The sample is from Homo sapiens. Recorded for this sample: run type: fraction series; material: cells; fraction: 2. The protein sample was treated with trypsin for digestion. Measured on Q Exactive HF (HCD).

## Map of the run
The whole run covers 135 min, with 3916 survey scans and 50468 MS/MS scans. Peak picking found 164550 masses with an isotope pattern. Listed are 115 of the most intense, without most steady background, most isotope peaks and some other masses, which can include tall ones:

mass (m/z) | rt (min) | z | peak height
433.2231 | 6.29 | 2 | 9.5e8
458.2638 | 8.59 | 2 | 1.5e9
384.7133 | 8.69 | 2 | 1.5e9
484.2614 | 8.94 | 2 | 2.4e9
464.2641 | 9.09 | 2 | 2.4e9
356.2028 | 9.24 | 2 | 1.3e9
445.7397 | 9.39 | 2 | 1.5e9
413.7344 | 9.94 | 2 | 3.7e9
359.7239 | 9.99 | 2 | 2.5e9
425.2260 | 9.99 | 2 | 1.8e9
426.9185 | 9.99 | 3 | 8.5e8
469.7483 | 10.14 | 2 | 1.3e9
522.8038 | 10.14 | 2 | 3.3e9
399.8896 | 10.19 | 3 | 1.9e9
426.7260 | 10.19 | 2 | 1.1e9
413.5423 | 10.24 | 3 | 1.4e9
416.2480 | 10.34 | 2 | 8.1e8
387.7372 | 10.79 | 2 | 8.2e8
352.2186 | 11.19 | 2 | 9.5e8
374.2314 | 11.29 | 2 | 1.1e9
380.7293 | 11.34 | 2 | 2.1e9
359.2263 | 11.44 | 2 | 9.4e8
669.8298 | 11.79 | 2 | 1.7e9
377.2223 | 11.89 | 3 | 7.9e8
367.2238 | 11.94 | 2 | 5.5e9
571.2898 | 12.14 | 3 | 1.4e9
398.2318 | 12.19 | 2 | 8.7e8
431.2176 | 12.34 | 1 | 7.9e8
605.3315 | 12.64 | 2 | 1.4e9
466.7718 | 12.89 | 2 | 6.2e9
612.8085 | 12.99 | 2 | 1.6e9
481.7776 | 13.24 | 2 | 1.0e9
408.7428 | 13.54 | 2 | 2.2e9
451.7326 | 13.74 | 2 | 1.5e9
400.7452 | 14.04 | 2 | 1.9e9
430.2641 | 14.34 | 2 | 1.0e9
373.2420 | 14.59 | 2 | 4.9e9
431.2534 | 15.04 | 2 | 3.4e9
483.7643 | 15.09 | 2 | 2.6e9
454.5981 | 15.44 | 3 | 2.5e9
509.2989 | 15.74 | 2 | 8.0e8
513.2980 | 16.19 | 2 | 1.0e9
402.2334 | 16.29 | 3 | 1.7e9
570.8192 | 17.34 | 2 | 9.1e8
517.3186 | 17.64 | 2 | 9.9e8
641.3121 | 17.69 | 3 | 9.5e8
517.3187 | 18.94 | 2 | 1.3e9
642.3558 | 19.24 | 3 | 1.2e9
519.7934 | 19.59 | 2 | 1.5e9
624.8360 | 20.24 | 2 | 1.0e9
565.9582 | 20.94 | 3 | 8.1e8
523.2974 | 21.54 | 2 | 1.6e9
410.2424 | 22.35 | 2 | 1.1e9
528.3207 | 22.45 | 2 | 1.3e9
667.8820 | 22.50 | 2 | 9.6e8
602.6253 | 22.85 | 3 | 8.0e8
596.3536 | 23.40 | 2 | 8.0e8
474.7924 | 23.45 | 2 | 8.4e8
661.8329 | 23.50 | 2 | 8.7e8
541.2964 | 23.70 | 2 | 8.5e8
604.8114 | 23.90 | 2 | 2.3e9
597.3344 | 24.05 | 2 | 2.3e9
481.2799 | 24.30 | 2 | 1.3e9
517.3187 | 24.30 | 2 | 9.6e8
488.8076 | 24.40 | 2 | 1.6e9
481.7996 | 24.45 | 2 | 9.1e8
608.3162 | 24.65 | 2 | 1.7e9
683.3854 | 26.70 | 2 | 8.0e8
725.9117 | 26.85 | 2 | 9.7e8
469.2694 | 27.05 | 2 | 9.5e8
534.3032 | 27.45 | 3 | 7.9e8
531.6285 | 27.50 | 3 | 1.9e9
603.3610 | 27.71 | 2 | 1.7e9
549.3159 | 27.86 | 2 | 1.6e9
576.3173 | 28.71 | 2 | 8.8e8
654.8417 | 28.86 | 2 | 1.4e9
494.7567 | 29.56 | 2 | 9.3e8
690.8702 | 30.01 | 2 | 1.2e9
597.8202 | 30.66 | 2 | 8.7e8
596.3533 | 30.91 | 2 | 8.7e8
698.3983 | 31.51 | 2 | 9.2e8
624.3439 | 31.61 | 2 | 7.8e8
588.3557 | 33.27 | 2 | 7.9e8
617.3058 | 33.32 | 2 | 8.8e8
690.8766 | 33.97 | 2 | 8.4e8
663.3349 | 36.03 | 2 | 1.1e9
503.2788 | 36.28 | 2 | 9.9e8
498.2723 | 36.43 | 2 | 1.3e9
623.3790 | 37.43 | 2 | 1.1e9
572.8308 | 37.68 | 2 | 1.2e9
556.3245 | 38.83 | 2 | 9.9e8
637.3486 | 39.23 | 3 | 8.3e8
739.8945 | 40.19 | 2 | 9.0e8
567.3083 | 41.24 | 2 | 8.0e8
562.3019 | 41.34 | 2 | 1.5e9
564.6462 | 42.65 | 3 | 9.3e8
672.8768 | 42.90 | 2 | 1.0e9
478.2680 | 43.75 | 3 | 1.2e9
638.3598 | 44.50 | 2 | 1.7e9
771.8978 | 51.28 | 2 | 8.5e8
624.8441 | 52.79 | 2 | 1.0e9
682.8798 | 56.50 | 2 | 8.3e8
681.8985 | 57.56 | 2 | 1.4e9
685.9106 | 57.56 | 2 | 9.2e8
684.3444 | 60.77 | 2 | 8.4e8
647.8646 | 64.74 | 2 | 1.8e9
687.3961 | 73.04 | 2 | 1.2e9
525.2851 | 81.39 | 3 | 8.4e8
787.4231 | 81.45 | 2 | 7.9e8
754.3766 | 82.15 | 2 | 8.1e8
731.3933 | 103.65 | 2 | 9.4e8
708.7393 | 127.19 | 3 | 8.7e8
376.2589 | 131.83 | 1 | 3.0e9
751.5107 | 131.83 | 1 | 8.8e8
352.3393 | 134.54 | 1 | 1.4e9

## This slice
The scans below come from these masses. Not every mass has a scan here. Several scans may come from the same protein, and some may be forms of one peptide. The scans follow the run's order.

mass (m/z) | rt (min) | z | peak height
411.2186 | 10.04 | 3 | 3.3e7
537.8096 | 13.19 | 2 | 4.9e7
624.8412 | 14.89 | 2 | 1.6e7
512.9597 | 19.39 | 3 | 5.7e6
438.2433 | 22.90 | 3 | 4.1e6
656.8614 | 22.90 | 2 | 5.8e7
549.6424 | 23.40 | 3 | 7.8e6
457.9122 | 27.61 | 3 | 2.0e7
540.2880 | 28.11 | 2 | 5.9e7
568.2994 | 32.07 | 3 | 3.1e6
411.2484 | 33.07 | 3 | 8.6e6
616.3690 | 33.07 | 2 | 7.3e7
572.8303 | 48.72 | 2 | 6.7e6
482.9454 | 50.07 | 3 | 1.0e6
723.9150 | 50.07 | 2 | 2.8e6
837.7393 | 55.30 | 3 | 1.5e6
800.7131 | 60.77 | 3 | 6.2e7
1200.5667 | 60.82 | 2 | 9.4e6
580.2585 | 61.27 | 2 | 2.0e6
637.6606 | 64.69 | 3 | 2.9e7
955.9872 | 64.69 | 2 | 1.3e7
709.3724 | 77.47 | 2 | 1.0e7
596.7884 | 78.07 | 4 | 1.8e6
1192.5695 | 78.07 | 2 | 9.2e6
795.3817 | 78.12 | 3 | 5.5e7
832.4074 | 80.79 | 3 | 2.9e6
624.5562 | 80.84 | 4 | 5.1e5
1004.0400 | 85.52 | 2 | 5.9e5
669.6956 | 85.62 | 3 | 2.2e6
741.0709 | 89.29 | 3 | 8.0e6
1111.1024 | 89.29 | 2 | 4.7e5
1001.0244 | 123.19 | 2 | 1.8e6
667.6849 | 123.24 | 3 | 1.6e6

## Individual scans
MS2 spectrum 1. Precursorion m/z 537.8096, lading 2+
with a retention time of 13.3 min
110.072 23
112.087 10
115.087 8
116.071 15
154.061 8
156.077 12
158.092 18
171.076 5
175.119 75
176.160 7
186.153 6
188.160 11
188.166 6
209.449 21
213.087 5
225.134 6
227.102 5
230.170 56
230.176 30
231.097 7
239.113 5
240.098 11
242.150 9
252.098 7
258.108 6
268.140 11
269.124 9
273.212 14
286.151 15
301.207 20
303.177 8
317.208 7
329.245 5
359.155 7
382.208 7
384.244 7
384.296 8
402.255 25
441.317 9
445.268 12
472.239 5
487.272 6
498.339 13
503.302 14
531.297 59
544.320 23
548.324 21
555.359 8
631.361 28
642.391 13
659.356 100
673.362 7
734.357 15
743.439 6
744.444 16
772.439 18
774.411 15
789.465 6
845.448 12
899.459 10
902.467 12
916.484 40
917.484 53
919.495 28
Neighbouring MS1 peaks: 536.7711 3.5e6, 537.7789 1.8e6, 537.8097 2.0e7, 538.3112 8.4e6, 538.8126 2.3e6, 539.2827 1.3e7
Leading candidate: (tmt)-ATEQLQR (very high, 99%)
Ion assignments: Imm-R-NH3 (112.09); y1-NH3 (158.09); y1 (175.12); tag ion (230.17); a1 (273.21); y2-NH3 (286.15); b1 (301.21); y2 (303.18); TEQ internal (359.16); b2-H2O (384.24); b2 (402.26); TEQL internal (472.24); a3 (503.30); b3 (531.30); y4 (544.32); a4 (631.36); b4 (659.36); y5 (673.36); a5 (744.44); b5 (772.44); y6 (774.41)

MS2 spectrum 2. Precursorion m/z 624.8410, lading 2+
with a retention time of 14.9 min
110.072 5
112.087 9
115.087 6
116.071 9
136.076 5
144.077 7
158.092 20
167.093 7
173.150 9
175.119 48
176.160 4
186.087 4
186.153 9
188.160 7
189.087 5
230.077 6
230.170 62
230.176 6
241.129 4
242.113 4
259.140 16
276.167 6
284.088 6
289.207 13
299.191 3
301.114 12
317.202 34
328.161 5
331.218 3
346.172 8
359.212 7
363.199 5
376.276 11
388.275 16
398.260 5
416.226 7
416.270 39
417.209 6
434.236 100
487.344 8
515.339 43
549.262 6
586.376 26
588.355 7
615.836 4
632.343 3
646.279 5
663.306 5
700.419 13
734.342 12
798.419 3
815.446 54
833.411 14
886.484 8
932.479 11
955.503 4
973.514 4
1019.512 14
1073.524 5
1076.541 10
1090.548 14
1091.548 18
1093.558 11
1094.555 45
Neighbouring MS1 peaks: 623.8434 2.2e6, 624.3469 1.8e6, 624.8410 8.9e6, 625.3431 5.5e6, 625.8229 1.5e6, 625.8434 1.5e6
Leading candidate: (tmt)-SVVANDASTR (very high, 99%)
Ion assignments: Imm-R-NH3 (112.09); y1-NH3 (158.09); y1 (175.12); AN internal (186.09); ST internal (189.09); ND internal (230.08); tag ion (230.17); y2-NH3 (259.14); y2 (276.17); a1 (289.21); AND internal (301.11); b1 (317.20); y3-NH3 (346.17); y3 (363.20); a2 (388.28); b2-H2O (398.26); y4-H2O (416.23); b2 (416.27); y8 2+ (417.21); y4 (434.24); a3 (487.34); b3 (515.34); y5 (549.26); b4 (586.38); prec-H2O 2+ (615.84); y6-NH3 (646.28); y6 (663.31); b5 (700.42); y7 (734.34); b6-NH3 (798.42); b6 (815.45); y8 (833.41); b7 (886.48); y9 (932.48); b8-H2O (955.50); b8 (973.51)

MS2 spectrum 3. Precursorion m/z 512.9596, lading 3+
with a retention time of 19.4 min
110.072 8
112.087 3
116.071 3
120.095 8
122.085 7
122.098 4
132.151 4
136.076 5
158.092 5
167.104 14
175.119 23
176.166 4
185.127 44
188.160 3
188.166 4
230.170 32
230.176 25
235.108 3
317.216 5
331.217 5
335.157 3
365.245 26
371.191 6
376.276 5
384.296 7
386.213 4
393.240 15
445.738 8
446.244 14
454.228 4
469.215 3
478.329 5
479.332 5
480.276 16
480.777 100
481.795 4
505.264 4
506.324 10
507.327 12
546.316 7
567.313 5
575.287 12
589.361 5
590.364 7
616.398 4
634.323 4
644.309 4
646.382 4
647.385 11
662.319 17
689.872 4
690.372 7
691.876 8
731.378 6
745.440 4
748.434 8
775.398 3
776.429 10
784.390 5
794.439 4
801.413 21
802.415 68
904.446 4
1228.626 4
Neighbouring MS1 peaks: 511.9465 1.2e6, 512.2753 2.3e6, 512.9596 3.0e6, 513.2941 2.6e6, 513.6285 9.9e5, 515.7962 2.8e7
Leading candidate: (tmt)-TDESIETK(tmt)R (very high, 99%)
Ion assignments: Imm-R-NH3 (112.09); y1-NH3 (158.09); y1 (175.12); tag ion (230.17); y3 2+ (317.22); b1 (331.22); b2 (446.24); y6 2+ (481.80); y7 2+ (546.32); b3 (575.29); y3-NH3 (616.40); a4 (634.32); b4-H2O (644.31); b4 (662.32); y4-NH3 (745.44); b5 (775.40); b6 (904.45)

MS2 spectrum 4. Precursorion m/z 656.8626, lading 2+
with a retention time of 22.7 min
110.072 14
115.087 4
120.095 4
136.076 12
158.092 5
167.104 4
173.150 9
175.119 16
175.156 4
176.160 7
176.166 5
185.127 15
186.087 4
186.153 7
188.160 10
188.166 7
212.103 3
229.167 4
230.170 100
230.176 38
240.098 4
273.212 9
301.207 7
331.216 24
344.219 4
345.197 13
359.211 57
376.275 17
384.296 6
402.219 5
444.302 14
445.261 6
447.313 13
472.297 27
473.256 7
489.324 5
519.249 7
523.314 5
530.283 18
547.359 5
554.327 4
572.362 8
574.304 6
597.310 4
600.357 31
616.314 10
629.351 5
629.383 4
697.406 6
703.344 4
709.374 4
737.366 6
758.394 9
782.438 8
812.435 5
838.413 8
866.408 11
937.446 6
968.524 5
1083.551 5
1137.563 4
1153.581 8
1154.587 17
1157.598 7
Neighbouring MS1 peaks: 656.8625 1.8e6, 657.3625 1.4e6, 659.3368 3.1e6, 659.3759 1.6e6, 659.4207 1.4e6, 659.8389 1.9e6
Leading candidate: (tmt)-AAEDSYAK(tmt) (high, 90%)
Ion assignments: Imm-Y (136.08); tag ion (230.17); a1 (273.21); b1 (301.21); y1 (376.28); y2 (447.31); b4 (616.31); y4 (697.41); b5 (703.34); y5 (812.44); a6 (838.41); b6 (866.41); b7 (937.45)

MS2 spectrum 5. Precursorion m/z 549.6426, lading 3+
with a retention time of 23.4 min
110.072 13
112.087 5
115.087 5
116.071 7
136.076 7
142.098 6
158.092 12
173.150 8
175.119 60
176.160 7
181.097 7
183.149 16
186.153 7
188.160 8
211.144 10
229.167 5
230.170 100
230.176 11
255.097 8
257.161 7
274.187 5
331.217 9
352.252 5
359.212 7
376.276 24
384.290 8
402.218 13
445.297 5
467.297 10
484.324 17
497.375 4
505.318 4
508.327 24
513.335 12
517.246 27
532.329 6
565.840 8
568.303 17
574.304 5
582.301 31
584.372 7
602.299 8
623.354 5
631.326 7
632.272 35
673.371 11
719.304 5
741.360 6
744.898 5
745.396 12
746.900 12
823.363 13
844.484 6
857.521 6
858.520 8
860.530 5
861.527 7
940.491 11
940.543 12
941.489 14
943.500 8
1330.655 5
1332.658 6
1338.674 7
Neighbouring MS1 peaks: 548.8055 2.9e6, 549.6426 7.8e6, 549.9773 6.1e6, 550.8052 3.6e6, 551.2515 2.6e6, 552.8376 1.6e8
Leading candidate: (tmt)-GDDDSSK(tmt)PIVR (very high, 99%)
Ion assignments: Imm-R-NH3 (112.09); y1-NH3 (158.09); y1 (175.12); tag ion (230.17); y2-NH3 (257.16); y2 (274.19); b2 (402.22); y4-NH3 (467.30); y4 (484.32); y7 2+ (508.33); b3 (517.25); SSK(tmt) internal (532.33); y8 2+ (565.84); b7 2+ (582.30); y9 2+ (623.35); b4 (632.27); b5 (719.30)

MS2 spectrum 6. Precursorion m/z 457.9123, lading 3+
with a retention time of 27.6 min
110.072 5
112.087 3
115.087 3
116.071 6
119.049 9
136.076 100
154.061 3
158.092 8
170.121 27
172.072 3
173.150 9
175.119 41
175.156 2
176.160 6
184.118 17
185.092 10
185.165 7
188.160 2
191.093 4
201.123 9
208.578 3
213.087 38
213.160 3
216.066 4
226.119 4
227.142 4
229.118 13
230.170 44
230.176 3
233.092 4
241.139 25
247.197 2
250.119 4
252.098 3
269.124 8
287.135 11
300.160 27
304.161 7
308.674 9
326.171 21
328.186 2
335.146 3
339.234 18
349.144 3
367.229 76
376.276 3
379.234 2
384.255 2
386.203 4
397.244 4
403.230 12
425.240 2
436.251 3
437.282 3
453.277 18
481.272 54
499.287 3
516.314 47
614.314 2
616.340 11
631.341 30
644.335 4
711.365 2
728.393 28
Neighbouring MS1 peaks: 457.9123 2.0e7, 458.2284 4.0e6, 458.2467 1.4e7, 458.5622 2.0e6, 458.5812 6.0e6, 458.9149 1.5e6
Leading candidate: (tmt)-HNYPDLVER (very high, 99%)
Ion assignments: Imm-H (110.07); Imm-R-NH3 (112.09); Imm-Y (136.08); y1-NH3 (158.09); y1 (175.12); b1 2+ (184.12); PD-CO internal (185.09); LV-CO internal (185.17); DL-CO internal (201.12); PD internal (213.09); LV internal (213.16); DL internal (229.12); tag ion (230.17); b2 2+ (241.14); y2-NH3 (287.14); y2 (304.16); PDL internal (326.17); DLV internal (328.19); a1 (339.23); b1 (367.23); y3-NH3 (386.20); y3 (403.23); PDLV internal (425.24); a2 (453.28); b2 (481.27); y4-NH3 (499.29); y4 (516.31); y5-NH3 (614.31); a3 (616.34); y5 (631.34); b3 (644.34); y6-NH3 (711.37); y6 (728.39)

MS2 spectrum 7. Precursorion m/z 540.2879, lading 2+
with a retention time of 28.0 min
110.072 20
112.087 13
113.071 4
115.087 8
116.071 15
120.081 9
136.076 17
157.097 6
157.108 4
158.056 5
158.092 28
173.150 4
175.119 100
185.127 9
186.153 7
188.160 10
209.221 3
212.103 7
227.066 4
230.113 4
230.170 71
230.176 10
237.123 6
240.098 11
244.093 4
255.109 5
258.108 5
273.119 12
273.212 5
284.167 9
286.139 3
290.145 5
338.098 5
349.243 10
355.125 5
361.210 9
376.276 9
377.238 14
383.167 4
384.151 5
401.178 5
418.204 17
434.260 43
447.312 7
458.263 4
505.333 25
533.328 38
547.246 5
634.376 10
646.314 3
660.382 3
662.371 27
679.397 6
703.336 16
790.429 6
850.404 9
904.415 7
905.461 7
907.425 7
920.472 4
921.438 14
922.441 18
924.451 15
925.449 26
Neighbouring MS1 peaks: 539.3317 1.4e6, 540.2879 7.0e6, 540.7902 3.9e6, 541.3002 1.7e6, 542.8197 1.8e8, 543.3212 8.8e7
Leading candidate: (tmt)-FGVEQDR (very high, 99%)
Ion assignments: Imm-R-NH3 (112.09); Imm-F (120.08); GV internal (157.10); y1-H2O (157.11); y1-NH3 (158.09); y1 (175.12); EQ-CO internal (230.11); tag ion (230.17); EQ-H2O internal (240.10); QD internal (244.09); EQ internal (258.11); y2-NH3 (273.12); GVE internal (286.14); y2 (290.15); a1 (349.24); b1 (377.24); y3-NH3 (401.18); y3 (418.20); b2 (434.26); a3 (505.33); b3 (533.33); y4 (547.25); a4 (634.38); y5 (646.31); b4 (662.37); y6 (703.34); b5 (790.43); b6 (905.46)

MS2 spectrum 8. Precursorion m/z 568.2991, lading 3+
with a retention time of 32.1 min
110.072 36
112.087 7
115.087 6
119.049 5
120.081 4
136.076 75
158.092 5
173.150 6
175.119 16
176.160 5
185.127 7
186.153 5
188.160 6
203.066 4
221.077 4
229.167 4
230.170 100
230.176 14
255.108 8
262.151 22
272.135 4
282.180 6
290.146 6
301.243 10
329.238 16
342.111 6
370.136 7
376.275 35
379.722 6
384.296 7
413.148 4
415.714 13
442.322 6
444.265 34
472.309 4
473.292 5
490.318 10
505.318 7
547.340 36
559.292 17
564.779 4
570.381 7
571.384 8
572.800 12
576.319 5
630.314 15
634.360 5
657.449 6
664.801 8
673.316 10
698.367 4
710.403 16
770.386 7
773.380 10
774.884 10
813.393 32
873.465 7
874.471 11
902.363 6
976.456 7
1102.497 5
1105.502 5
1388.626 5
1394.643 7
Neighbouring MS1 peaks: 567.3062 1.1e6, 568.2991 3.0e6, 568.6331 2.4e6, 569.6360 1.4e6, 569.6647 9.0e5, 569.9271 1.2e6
Leading candidate: (tmt)-VDDRDYYGNK(tmt) (very high, 99%)
Ion assignments: Imm-R-NH3 (112.09); Imm-Y (136.08); tag ion (230.17); DR internal (272.14); a1 (301.24); b1 (329.24); y1 (376.28); b5 2+ (415.71); b2 (444.27); y2-H2O (472.31); y2-NH3 (473.29); y2 (490.32); y3 (547.34); b3 (559.29); y7 2+ (572.80); y8 2+ (630.31); b4-NH3 (698.37); y4 (710.40); b5-NH3 (813.39); y5 (873.47); b6-NH3 (976.46)

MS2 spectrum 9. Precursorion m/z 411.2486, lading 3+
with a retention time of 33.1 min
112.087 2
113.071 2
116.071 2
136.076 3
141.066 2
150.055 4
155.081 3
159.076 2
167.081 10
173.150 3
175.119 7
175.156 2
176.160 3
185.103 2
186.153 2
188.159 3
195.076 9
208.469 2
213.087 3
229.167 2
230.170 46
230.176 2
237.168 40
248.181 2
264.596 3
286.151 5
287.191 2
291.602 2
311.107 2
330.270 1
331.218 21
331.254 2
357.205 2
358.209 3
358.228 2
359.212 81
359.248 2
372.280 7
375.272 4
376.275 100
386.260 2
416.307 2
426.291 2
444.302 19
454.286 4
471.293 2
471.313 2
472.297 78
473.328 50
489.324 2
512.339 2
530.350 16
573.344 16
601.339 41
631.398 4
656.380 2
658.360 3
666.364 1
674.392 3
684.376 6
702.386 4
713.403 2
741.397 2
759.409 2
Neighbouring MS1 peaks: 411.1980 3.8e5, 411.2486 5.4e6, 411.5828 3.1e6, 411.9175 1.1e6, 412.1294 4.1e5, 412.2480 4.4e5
Leading candidate: (tmt)-ELETGPK(tmt) (very high, 99%)
Ion assignments: TG-H2O internal (141.07); GP internal (155.08); TG internal (159.08); tag ion (230.17); y2 2+ (237.17); a1 (331.22); b1 (359.21); y1-NH3 (359.25); y1 (376.28); a2 (444.30); b2-H2O (454.29); b2 (472.30); y2 (473.33); y3-H2O (512.34); y3 (530.35); a3 (573.34); b3 (601.34); y4 (631.40); a4 (674.39); b4-H2O (684.38); b4 (702.39); b5-H2O (741.40); b5 (759.41)

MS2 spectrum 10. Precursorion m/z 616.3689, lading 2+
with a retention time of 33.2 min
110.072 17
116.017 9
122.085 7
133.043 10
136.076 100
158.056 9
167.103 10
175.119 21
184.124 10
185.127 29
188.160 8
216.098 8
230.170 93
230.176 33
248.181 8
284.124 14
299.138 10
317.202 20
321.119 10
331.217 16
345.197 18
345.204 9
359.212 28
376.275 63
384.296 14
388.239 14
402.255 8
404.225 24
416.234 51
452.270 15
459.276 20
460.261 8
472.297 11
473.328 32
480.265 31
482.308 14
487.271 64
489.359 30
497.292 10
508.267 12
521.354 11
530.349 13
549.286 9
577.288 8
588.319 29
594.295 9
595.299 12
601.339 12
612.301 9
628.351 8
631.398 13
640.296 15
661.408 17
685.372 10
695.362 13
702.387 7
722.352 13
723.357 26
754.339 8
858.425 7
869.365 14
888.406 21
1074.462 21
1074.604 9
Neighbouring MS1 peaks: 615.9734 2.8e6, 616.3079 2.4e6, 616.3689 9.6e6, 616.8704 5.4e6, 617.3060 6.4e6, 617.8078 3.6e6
Same neutral mass as scan 9, at another charge and at about the same time. The peaks in common include that scan's b1, b2, b3, b4, y1, y2, y3 and y4.
Leading candidate: (tmt)-ELETGPK(tmt) (very high, 99%)
Ion assignments: tag ion (230.17); a1 (331.22); b1 (359.21); y1 (376.28); b2 (472.30); y2 (473.33); y3 (530.35); b3 (601.34); y4 (631.40); b4 (702.39)

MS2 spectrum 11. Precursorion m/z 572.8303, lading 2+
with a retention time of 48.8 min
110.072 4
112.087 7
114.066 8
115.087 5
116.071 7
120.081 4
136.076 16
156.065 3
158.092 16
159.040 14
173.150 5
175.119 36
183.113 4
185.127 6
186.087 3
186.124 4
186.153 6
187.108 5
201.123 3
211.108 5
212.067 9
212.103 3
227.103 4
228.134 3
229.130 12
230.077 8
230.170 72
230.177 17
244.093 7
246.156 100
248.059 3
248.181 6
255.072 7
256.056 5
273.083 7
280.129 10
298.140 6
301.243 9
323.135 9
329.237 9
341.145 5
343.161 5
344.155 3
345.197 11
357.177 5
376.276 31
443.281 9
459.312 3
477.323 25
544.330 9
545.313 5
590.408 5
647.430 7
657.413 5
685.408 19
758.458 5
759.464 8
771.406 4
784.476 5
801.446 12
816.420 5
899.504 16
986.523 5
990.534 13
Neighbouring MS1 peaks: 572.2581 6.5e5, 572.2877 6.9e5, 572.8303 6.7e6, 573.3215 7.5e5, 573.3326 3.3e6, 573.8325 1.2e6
Leading candidate: (tmt)-VNELVDAR (very high, 99%)
Ion assignments: Imm-R-NH3 (112.09); y1-NH3 (158.09); y1 (175.12); y2-NH3 (229.13); tag ion (230.17); y2 (246.16); a1 (301.24); b1 (329.24); y3-NH3 (344.16); NEL internal (357.18); b2 (443.28); a3 (544.33); a4 (657.41); b4 (685.41); b5 (784.48); y7 (816.42); b6 (899.50)

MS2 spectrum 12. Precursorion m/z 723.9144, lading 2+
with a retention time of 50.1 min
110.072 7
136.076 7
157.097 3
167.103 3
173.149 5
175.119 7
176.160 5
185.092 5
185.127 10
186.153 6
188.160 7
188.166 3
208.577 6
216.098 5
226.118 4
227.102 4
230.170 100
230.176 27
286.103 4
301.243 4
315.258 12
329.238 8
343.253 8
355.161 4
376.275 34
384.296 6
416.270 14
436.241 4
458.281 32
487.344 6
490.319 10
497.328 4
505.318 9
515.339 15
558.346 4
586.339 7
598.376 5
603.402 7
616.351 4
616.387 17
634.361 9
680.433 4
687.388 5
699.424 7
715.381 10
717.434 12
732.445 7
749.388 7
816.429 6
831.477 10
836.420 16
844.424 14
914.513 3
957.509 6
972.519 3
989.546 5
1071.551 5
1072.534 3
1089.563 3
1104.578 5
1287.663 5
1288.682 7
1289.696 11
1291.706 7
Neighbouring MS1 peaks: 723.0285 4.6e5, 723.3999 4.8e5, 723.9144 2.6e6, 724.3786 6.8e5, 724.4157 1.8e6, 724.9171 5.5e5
Leading candidate: (tmt)-LDLNQEEK(tmt) (high, 95%)
Ion assignments: tag ion (230.17); a1 (315.26); b1 (343.25); y1 (376.28); b2 (458.28); y2 (505.32); y3-H2O (616.35); y3 (634.36); y6-NH3 (972.52); y6 (989.55); b7 (1071.55); y7 (1104.58)

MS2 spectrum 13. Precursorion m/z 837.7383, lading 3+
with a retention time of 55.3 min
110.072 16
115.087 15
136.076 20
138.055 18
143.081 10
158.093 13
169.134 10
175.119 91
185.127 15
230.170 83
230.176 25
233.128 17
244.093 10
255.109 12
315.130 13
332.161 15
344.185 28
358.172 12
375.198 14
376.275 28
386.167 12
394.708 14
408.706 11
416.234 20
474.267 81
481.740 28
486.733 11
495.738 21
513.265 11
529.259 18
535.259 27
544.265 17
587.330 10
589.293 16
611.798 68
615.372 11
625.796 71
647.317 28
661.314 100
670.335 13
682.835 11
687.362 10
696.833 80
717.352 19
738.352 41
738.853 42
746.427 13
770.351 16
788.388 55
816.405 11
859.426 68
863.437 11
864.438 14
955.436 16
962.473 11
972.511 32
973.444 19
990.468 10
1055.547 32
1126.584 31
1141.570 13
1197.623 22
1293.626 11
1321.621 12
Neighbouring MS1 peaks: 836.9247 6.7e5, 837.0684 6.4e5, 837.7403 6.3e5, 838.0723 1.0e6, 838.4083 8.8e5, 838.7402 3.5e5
Leading candidate: (tmt)-ADRDESSPYAAM(ox)LAAQDVAQ(deam)R (very high, 98%)
Ion assignments: AA-CO internal (115.09); Imm-Y (136.08); AA internal (143.08); y1-NH3 (158.09); y1 (175.12); LA internal (185.13); tag ion (230.17); QD internal (244.09); AQD internal (315.13); PYA internal (332.16); b4 2+ (344.19); y3-NH3 (358.17); y3 (375.20); AAQD internal (386.17); b5 2+ (408.71); b2 (416.23); y4 (474.27); b7-H2O 2+ (486.73); b7 2+ (495.74); b8-H2O 2+ (535.26); b8 2+ (544.27); y5 (589.29); b9 2+ (625.80); b10 2+ (661.31); b4-NH3 (670.34); b4 (687.36); b11 2+ (696.83); y6 (717.35); b12 2+ (770.35); y7 (788.39); b5 (816.41); y8 (859.43); a7 (962.47); y9 (972.51); b7-NH3 (973.44); b7 (990.47); y10-CH4SO (1055.55); y11-CH4SO (1126.58); y12-CH4SO (1197.62); a10 (1293.63); b10 (1321.62)

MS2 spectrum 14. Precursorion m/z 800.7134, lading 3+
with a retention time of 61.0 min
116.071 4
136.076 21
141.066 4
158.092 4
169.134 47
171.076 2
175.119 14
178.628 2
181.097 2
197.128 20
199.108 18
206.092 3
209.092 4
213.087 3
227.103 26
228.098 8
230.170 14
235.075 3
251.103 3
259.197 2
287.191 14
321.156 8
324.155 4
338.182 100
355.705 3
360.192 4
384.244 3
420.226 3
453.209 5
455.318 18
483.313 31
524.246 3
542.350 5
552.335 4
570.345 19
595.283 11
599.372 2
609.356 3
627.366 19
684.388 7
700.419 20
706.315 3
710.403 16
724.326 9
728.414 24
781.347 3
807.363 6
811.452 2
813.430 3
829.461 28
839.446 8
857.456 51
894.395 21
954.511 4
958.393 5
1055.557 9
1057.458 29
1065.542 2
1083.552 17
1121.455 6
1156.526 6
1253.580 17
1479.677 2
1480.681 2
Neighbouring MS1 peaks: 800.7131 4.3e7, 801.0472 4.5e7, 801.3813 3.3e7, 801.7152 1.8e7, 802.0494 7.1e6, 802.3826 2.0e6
Leading candidate: (tmt)-GPVSGTEPEPVYSM(ox)EAADYR (very high, 99%)
Ion assignments: Imm-Y (136.08); y1-NH3 (158.09); PV-CO internal (169.13); y1 (175.12); PV internal (197.13); EP-CO internal (199.11); EP-H2O internal (209.09); EP internal (227.10); tag ion (230.17); SM(ox) internal (235.08); YS internal (251.10); a1 (259.20); b1 (287.19); y2-NH3 (321.16); PEP internal (324.16); y2 (338.18); PVY internal (360.19); b2 (384.24); y3 (453.21); a3 (455.32); b3 (483.31); y4 (524.25); a4 (542.35); b4-H2O (552.34); b4 (570.35); y5 (595.28); a5 (599.37); b5-H2O (609.36); b5 (627.37); a6 (700.42); y6-H2O (706.32); b6-H2O (710.40); y6 (724.33); b6 (728.41); y7-CH4SO (807.36); a7 (829.46); b7-H2O (839.45); b7 (857.46); y8-CH4SO (894.40); b8 (954.51); y8 (958.39); a9 (1055.56); y9-CH4SO (1057.46); b9-H2O (1065.54); b9 (1083.55); y9 (1121.46); y10-CH4SO (1156.53); y11-CH4SO (1253.58); y13-CH4SO (1479.68); y13-CH4SO iso1 (1480.68)

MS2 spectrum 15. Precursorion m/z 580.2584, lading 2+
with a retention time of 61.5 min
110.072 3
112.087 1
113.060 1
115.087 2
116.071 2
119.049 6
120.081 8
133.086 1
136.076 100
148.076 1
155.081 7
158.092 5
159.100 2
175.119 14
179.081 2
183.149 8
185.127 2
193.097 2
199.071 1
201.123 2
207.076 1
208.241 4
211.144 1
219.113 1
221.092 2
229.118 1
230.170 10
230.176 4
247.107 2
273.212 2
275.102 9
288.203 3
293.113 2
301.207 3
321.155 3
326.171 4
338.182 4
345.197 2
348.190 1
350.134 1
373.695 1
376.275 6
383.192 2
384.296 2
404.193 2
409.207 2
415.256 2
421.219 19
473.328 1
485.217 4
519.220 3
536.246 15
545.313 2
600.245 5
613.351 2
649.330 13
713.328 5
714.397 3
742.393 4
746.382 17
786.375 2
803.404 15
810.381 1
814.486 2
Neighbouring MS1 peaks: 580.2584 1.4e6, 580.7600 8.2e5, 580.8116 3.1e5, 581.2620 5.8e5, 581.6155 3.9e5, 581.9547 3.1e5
Leading candidate: (ac)-SYGPLDM(ox)YR (very high, 99%)
Ion assignments: Imm-R-NH3 (112.09); Imm-Y (136.08); GP internal (155.08); y1-NH3 (158.09); y1 (175.12); PL-CO internal (183.15); YG-CO internal (193.10); LD-CO internal (201.12); PL internal (211.14); YG internal (221.09); LD internal (229.12); b2-H2O (275.10); b2 (293.11); y2-NH3 (321.16); PLD internal (326.17); y2 (338.18); b3 (350.13); GPLD internal (383.19); y3-CH4SO (421.22); y3 (485.22); y4-CH4SO (536.25); y4 (600.25); y5-CH4SO (649.33); y5 (713.33); y6-CH4SO (746.38); y7-CH4SO (803.40); y6 (810.38)

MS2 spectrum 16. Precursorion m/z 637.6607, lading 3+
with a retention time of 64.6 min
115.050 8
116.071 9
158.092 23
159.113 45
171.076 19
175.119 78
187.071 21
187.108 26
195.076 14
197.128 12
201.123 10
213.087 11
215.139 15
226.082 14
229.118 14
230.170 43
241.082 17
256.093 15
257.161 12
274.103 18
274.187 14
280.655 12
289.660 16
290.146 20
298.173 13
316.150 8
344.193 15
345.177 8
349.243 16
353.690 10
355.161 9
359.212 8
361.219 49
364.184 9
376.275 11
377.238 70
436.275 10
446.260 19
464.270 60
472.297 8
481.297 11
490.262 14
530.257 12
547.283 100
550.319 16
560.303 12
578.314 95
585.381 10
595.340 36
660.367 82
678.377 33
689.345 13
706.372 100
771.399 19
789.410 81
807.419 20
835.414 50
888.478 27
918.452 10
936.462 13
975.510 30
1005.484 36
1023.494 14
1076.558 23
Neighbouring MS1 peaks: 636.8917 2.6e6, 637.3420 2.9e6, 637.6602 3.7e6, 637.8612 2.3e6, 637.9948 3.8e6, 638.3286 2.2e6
Leading candidate: (tmt)-FSNQETSVEIGESVR (very high, 99%)
Ion assignments: y1-NH3 (158.09); SV-CO internal (159.11); y1 (175.12); GE internal (187.07); SV internal (187.11); VE-CO internal (201.12); VE internal (229.12); tag ion (230.17); GES-H2O internal (256.09); y2-NH3 (257.16); GES internal (274.10); y2 (274.19); SVE internal (316.15); y3-NH3 (344.19); a1 (349.24); y3 (361.22); b1 (377.24); a2 (436.28); b2-H2O (446.26); b2 (464.27); y4 (490.26); y5-NH3 (530.26); y5 (547.28); a3 (550.32); b3-H2O (560.30); b3 (578.31); y6 (660.37); a4 (678.38); b4-NH3 (689.35); b4 (706.37); y7-H2O (771.40); y7 (789.41); a5 (807.42); b5 (835.41); y8 (888.48); b6-H2O (918.45); b6 (936.46); y9 (975.51); b7-H2O (1005.48); b7 (1023.49); y10 (1076.56)

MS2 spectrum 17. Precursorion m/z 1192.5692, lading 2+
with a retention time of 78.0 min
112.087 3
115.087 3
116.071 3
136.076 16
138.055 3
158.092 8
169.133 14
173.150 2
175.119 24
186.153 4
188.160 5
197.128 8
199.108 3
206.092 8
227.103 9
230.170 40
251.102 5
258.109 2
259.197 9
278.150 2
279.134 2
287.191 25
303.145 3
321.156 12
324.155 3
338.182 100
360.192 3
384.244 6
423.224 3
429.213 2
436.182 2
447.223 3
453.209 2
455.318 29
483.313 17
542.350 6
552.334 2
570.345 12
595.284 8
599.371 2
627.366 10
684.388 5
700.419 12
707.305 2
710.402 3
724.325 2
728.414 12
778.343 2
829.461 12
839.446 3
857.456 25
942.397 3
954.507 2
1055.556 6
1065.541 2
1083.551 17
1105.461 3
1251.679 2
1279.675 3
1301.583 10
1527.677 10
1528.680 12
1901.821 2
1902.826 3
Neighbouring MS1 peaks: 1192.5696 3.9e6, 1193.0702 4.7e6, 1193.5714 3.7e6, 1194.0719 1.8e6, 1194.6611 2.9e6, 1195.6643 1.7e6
Against scan 14, the neutral mass is about 15.99 Da lighter. The peaks in common include that scan's b7, b8, b9, y1, y2, y3, y5 and y6. Shifted by that mass: that scan's y8 to 942.40, y9 to 1105.46.
Leading candidate: (tmt)-GPVSGTEPEPVYSMEAADYR (very high, 99%)
Ion assignments: Imm-R-NH3 (112.09); Imm-Y (136.08); y1-NH3 (158.09); PV-CO internal (169.13); y1 (175.12); PV internal (197.13); EP-CO internal (199.11); EP internal (227.10); tag ion (230.17); YS internal (251.10); AAD internal (258.11); a1 (259.20); b1 (287.19); y2-NH3 (321.16); PEP internal (324.16); y2 (338.18); PVY internal (360.19); b2 (384.24); PEPV internal (423.22); y3-NH3 (436.18); PVYS internal (447.22); y3 (453.21); a3 (455.32); b3 (483.31); a4 (542.35); b4-H2O (552.33); b4 (570.35); y5 (595.28); a5 (599.37); b5 (627.37); a6 (700.42); y6-NH3 (707.31); b6-H2O (710.40); y6 (724.33); b6 (728.41); a7 (829.46); b7-H2O (839.45); b7 (857.46); y8 (942.40); b8 (954.51); a9 (1055.56); b9-H2O (1065.54); b9 (1083.55); y9 (1105.46); a11 (1251.68); b11 (1279.68); y11 (1301.58); y13 (1527.68); y13 iso1 (1528.68); y17 (1901.82); y17 iso1 (1902.83)

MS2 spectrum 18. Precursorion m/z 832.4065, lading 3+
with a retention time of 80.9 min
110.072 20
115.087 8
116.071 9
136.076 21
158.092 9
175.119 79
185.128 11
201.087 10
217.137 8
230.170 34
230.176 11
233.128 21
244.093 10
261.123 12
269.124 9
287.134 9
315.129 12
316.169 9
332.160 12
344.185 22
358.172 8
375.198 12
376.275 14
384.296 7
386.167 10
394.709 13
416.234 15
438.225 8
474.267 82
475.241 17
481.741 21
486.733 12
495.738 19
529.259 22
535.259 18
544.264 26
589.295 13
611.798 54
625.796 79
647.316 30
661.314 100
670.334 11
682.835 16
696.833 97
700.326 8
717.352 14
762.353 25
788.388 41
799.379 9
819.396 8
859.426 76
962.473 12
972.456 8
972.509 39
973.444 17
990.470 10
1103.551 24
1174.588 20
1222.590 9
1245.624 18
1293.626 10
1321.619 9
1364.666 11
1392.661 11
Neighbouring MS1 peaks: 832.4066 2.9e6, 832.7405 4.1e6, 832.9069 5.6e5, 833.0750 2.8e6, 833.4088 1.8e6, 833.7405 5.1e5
Against scan 13, this peptide measures about 16.00 Da lighter. Shared peaks include scan 13's y1, y3, y4, y5, y6, y7, y8 and y9. Moved by the same mass, divided by the ion's charge: scan 13's b12 2+ to 762.35.
Leading candidate: (tmt)-ADRDESSPYAAMLAAQDVAQ(deam)R (very high, 99%)
Ion assignments: Imm-Y (136.08); y1-NH3 (158.09); y1 (175.12); LA internal (185.13); AQ(deam) internal (201.09); tag ion (230.17); PY-CO internal (233.13); QD internal (244.09); PY internal (261.12); y2-NH3 (287.13); AQD internal (315.13); AML internal (316.17); PYA internal (332.16); b4 2+ (344.19); y3-NH3 (358.17); y3 (375.20); AAQD internal (386.17); b2 (416.23); y4 (474.27); b7-H2O 2+ (486.73); b7 2+ (495.74); b8-H2O 2+ (535.26); b8 2+ (544.26); y5 (589.30); b9 2+ (625.80); b10 2+ (661.31); b4-NH3 (670.33); b11 2+ (696.83); y6-NH3 (700.33); y6 (717.35); b12 2+ (762.35); y7 (788.39); b5-NH3 (799.38); y8 (859.43); a7 (962.47); b7-H2O (972.46); y9 (972.51); b7-NH3 (973.44); b7 (990.47); y10 (1103.55); y11 (1174.59); y12 (1245.62); a10 (1293.63); b10 (1321.62); a11 (1364.67); b11 (1392.66)

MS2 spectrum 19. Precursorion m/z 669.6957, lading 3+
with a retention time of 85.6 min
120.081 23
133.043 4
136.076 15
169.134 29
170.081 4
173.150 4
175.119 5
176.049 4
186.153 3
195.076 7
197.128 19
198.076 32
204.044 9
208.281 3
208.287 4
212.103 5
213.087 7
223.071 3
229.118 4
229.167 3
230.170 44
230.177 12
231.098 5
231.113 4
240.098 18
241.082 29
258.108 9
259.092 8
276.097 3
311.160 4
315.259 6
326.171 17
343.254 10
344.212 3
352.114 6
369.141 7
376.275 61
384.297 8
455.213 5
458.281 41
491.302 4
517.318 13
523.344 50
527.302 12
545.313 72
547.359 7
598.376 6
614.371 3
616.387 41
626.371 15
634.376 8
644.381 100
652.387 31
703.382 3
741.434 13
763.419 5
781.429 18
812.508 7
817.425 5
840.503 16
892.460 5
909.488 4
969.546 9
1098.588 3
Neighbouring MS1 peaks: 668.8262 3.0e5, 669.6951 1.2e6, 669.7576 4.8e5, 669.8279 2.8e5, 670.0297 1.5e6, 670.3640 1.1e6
Leading candidate: (tmt)-LDSVPVEEQEEFK(tmt) (very high, 99%)
Ion assignments: Imm-F (120.08); VP-CO internal (169.13); VP internal (197.13); VE internal (229.12); tag ion (230.17); EE-CO internal (231.10); EQ-H2O internal (240.10); EE-H2O internal (241.08); EQ internal (258.11); EE internal (259.09); a1 (315.26); PVE internal (326.17); b1 (343.25); y1 (376.28); PVEE internal (455.21); b2 (458.28); a3 (517.32); y2 (523.34); b3-H2O (527.30); b3 (545.31); a4 (616.39); b4-H2O (626.37); y3-H2O (634.38); b4 (644.38); y3 (652.39); b5 (741.43); y4-H2O (763.42); y4 (781.43); a6 (812.51); b6 (840.50); y5-NH3 (892.46); y5 (909.49); b7 (969.55); b8 (1098.59)

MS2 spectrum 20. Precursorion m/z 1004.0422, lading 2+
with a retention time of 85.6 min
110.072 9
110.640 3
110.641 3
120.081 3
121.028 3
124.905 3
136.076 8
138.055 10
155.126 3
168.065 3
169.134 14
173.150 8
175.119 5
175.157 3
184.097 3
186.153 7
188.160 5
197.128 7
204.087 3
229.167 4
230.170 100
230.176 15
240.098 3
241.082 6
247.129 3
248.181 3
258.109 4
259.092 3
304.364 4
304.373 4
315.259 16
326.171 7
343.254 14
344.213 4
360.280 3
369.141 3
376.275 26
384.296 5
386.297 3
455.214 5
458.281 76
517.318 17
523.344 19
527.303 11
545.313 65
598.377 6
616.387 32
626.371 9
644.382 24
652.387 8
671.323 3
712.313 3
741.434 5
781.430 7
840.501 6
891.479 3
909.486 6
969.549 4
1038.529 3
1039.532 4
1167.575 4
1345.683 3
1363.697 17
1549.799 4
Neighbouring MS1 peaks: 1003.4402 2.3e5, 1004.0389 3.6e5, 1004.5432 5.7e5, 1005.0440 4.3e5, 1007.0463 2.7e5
The same neutral mass as scan 19, in a different charge state and at about the same time. Recurring here: scan 19's b5, b6, b7, y1, y2, y3, y4 and y5.
Leading candidate: (tmt)-LDSVPVEEQEEFK(tmt) (very high, 99%)
Ion assignments: Imm-F (120.08); VP-CO internal (169.13); VP internal (197.13); tag ion (230.17); EQ-H2O internal (240.10); EE-H2O internal (241.08); EQ internal (258.11); EE internal (259.09); a1 (315.26); PVE internal (326.17); b1 (343.25); y1 (376.28); PVEE internal (455.21); b2 (458.28); a3 (517.32); y2 (523.34); b3-H2O (527.30); b3 (545.31); a4 (616.39); b4-H2O (626.37); b4 (644.38); y3 (652.39); PVEEQE internal (712.31); b5 (741.43); y4 (781.43); b6 (840.50); y5-H2O (891.48); y5 (909.49); b7 (969.55); y6 (1038.53); y7 (1167.58); y9-H2O (1345.68); y9 (1363.70); y11 (1549.80)

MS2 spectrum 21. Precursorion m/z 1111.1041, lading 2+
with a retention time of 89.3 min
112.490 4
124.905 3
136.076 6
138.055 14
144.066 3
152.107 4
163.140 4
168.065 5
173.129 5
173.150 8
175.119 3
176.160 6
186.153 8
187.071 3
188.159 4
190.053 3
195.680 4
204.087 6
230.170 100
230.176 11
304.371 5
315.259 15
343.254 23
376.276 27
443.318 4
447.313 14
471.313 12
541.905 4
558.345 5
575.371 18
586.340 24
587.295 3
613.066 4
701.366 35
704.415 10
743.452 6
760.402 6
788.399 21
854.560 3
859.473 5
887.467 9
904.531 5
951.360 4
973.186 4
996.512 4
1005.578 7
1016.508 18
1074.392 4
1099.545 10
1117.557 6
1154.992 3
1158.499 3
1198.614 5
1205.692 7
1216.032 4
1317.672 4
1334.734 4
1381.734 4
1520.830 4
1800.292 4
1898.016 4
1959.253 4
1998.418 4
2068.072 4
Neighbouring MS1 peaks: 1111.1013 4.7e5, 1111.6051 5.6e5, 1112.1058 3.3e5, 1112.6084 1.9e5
Leading candidate: (tmt)-LQDDSVETVTSIEQAK(tmt) (very high, 99%)
Ion assignments: tag ion (230.17); a1 (315.26); b1 (343.25); y1 (376.28); a2 (443.32); y2 (447.31); b2 (471.31); a3 (558.35); y3 (575.37); b3 (586.34); b4 (701.37); y4 (704.42); a5 (760.40); b5 (788.40); a6 (859.47); b6 (887.47); y6 (904.53); y7 (1005.58); b7 (1016.51); b8-H2O (1099.55); b8 (1117.56); b9-H2O (1198.61); y9 (1205.69); b10 (1317.67); y10 (1334.73); y12 (1520.83)

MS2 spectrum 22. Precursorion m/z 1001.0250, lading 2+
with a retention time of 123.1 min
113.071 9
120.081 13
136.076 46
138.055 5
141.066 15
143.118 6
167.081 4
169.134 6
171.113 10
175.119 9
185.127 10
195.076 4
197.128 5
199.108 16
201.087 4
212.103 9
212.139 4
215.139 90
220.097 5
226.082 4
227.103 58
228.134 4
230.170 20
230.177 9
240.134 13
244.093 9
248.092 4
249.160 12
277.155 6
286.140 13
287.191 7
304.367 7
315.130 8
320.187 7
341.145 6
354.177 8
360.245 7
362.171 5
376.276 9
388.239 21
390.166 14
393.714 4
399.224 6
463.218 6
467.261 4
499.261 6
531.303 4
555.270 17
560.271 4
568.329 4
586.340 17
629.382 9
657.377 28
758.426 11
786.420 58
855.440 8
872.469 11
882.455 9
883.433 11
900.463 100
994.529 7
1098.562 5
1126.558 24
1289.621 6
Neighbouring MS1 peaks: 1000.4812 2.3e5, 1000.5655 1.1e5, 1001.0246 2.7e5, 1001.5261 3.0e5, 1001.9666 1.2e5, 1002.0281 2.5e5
Leading candidate: (tmt)-GTPTAENPEYLGLDVPV (very high, 99%)
Ion assignments: Imm-Y (136.08); LG-CO internal (143.12); LG internal (171.11); y2-H2O (197.13); TP internal (199.11); AE internal (201.09); NP internal (212.10); y2 (215.14); EN-H2O internal (226.08); PE internal (227.10); tag ion (230.17); EN internal (244.09); YL-CO internal (249.16); YL internal (277.16); GLD internal (286.14); b1 (287.19); AEN internal (315.13); ENP internal (341.15); a2 (360.25); b2 (388.24); PEY internal (390.17); LGLD internal (399.22); EYLG internal (463.22); PEYLG internal (560.27); b4-H2O (568.33); b4 (586.34); a5 (629.38); b5 (657.38); a6 (758.43); b6 (786.42); a7 (872.47); b7-H2O (882.46); b7-NH3 (883.43); b7 (900.46); a9 (1098.56); b9 (1126.56); b10 (1289.62)

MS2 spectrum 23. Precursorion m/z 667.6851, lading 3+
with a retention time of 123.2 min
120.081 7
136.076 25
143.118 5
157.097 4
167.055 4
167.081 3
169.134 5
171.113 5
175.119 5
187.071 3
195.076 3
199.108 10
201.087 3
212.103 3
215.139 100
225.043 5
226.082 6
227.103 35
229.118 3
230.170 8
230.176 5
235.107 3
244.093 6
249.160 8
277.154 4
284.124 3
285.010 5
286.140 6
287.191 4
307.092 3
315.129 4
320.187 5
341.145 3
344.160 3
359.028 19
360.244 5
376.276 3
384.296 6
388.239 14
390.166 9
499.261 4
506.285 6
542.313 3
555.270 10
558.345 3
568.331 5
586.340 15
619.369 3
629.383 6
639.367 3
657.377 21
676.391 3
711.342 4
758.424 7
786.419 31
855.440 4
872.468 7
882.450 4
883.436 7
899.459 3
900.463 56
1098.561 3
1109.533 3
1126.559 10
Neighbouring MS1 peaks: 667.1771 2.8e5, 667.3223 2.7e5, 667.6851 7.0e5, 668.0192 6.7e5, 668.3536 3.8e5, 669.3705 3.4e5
The same neutral mass as scan 22, in a different charge state and at about the same time. Recurring here: scan 22's b1, b2, b4, b5, b6, b7, b9 and y2.
Leading candidate: (tmt)-GTPTAENPEYLGLDVPV (very high, 99%)
Ion assignments: Imm-Y (136.08); LG-CO internal (143.12); LG internal (171.11); TP internal (199.11); AE internal (201.09); NP internal (212.10); y2 (215.14); EN-H2O internal (226.08); PE internal (227.10); LD internal (229.12); tag ion (230.17); EN internal (244.09); YL-CO internal (249.16); YL internal (277.15); GLD internal (286.14); b1 (287.19); AEN internal (315.13); ENP internal (341.15); a2 (360.24); b2 (388.24); PEY internal (390.17); y5 (542.31); a4 (558.35); b4-H2O (568.33); b4 (586.34); a5 (629.38); b5-H2O (639.37); b5 (657.38); a6 (758.42); b6 (786.42); a7 (872.47); b7-H2O (882.45); b7-NH3 (883.44); b7 (900.46); a9 (1098.56); b9-NH3 (1109.53); b9 (1126.56)

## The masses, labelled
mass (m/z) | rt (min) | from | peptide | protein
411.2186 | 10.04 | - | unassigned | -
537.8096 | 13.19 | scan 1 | (tmt)-ATEQLQR | STX12
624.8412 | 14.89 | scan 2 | (tmt)-SVVANDASTR | TRMT1
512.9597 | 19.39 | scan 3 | (tmt)-TDESIETK(tmt)R | SDHAF2
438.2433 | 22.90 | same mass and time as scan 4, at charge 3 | (tmt)-AAEDSYAK(tmt) | NUF2
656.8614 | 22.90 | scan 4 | (tmt)-AAEDSYAK(tmt) | NUF2
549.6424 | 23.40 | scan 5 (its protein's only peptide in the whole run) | (tmt)-GDDDSSK(tmt)PIVR | GPALPP1 (rests on one peptide)
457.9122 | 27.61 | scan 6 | (tmt)-HNYPDLVER | OGFR
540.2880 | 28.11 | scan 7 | (tmt)-FGVEQDR | CTTN
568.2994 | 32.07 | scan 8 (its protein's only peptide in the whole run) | (tmt)-VDDRDYYGNK(tmt) | POLR3B (rests on one peptide)
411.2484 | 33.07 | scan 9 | (tmt)-ELETGPK(tmt) | CTTN
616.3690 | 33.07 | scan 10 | (tmt)-ELETGPK(tmt) | CTTN
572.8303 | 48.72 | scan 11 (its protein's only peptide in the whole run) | (tmt)-VNELVDAR | UHRF2 (rests on one peptide)
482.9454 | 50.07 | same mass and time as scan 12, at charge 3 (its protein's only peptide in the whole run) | (tmt)-LDLNQEEK(tmt) | XRCC1 (rests on one peptide)
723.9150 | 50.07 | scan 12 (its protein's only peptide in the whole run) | (tmt)-LDLNQEEK(tmt) | XRCC1 (rests on one peptide)
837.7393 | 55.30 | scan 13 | (tmt)-ADRDESSPYAAM(ox)LAAQDVAQ(deam)R | RPS14
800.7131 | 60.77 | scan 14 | (tmt)-GPVSGTEPEPVYSM(ox)EAADYR | CTTN
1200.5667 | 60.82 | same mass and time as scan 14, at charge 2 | (tmt)-GPVSGTEPEPVYSM(ox)EAADYR | CTTN
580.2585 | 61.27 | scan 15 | (ac)-SYGPLDM(ox)YR | STX12
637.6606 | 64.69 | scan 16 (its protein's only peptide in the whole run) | (tmt)-FSNQETSVEIGESVR | PRPS2 (rests on one peptide)
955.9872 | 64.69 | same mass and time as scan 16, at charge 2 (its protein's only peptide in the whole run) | (tmt)-FSNQETSVEIGESVR | PRPS2 (rests on one peptide)
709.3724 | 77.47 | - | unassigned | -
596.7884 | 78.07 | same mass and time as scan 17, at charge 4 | (tmt)-GPVSGTEPEPVYSMEAADYR | CTTN
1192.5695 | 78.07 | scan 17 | (tmt)-GPVSGTEPEPVYSMEAADYR | CTTN
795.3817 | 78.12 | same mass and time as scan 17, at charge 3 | (tmt)-GPVSGTEPEPVYSMEAADYR | CTTN
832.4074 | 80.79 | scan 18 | (tmt)-ADRDESSPYAAMLAAQDVAQ(deam)R | RPS14
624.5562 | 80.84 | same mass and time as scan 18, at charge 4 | (tmt)-ADRDESSPYAAMLAAQDVAQ(deam)R | RPS14
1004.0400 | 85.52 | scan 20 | (tmt)-LDSVPVEEQEEFK(tmt) | NUF2
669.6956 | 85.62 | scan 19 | (tmt)-LDSVPVEEQEEFK(tmt) | NUF2
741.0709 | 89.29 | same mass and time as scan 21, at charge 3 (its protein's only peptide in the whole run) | (tmt)-LQDDSVETVTSIEQAK(tmt) | FNTB (rests on one peptide)
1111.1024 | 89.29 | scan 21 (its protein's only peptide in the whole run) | (tmt)-LQDDSVETVTSIEQAK(tmt) | FNTB (rests on one peptide)
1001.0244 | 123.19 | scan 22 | (tmt)-GTPTAENPEYLGLDVPV | ERBB2
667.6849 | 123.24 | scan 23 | (tmt)-GTPTAENPEYLGLDVPV | ERBB2

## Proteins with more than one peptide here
- Scans 1 and 15: 2 peptides of Syntaxin-12 (STX12, Q86Y82). These scans cover residues 2-10 and 233-239 of its 276 residues.
- Scans 4, 19 and 20: 2 peptides of Kinetochore protein Nuf2 (NUF2, Q9BZD4). These scans cover residues 169-181 and 440-447 of its 464 residues.
- Scans 7, 9, 10, 14 and 17: 3 peptides of Src substrate cortactin (CTTN, Q14247). These scans cover residues 73-79, 88-94 and 435-454 of its 550 residues.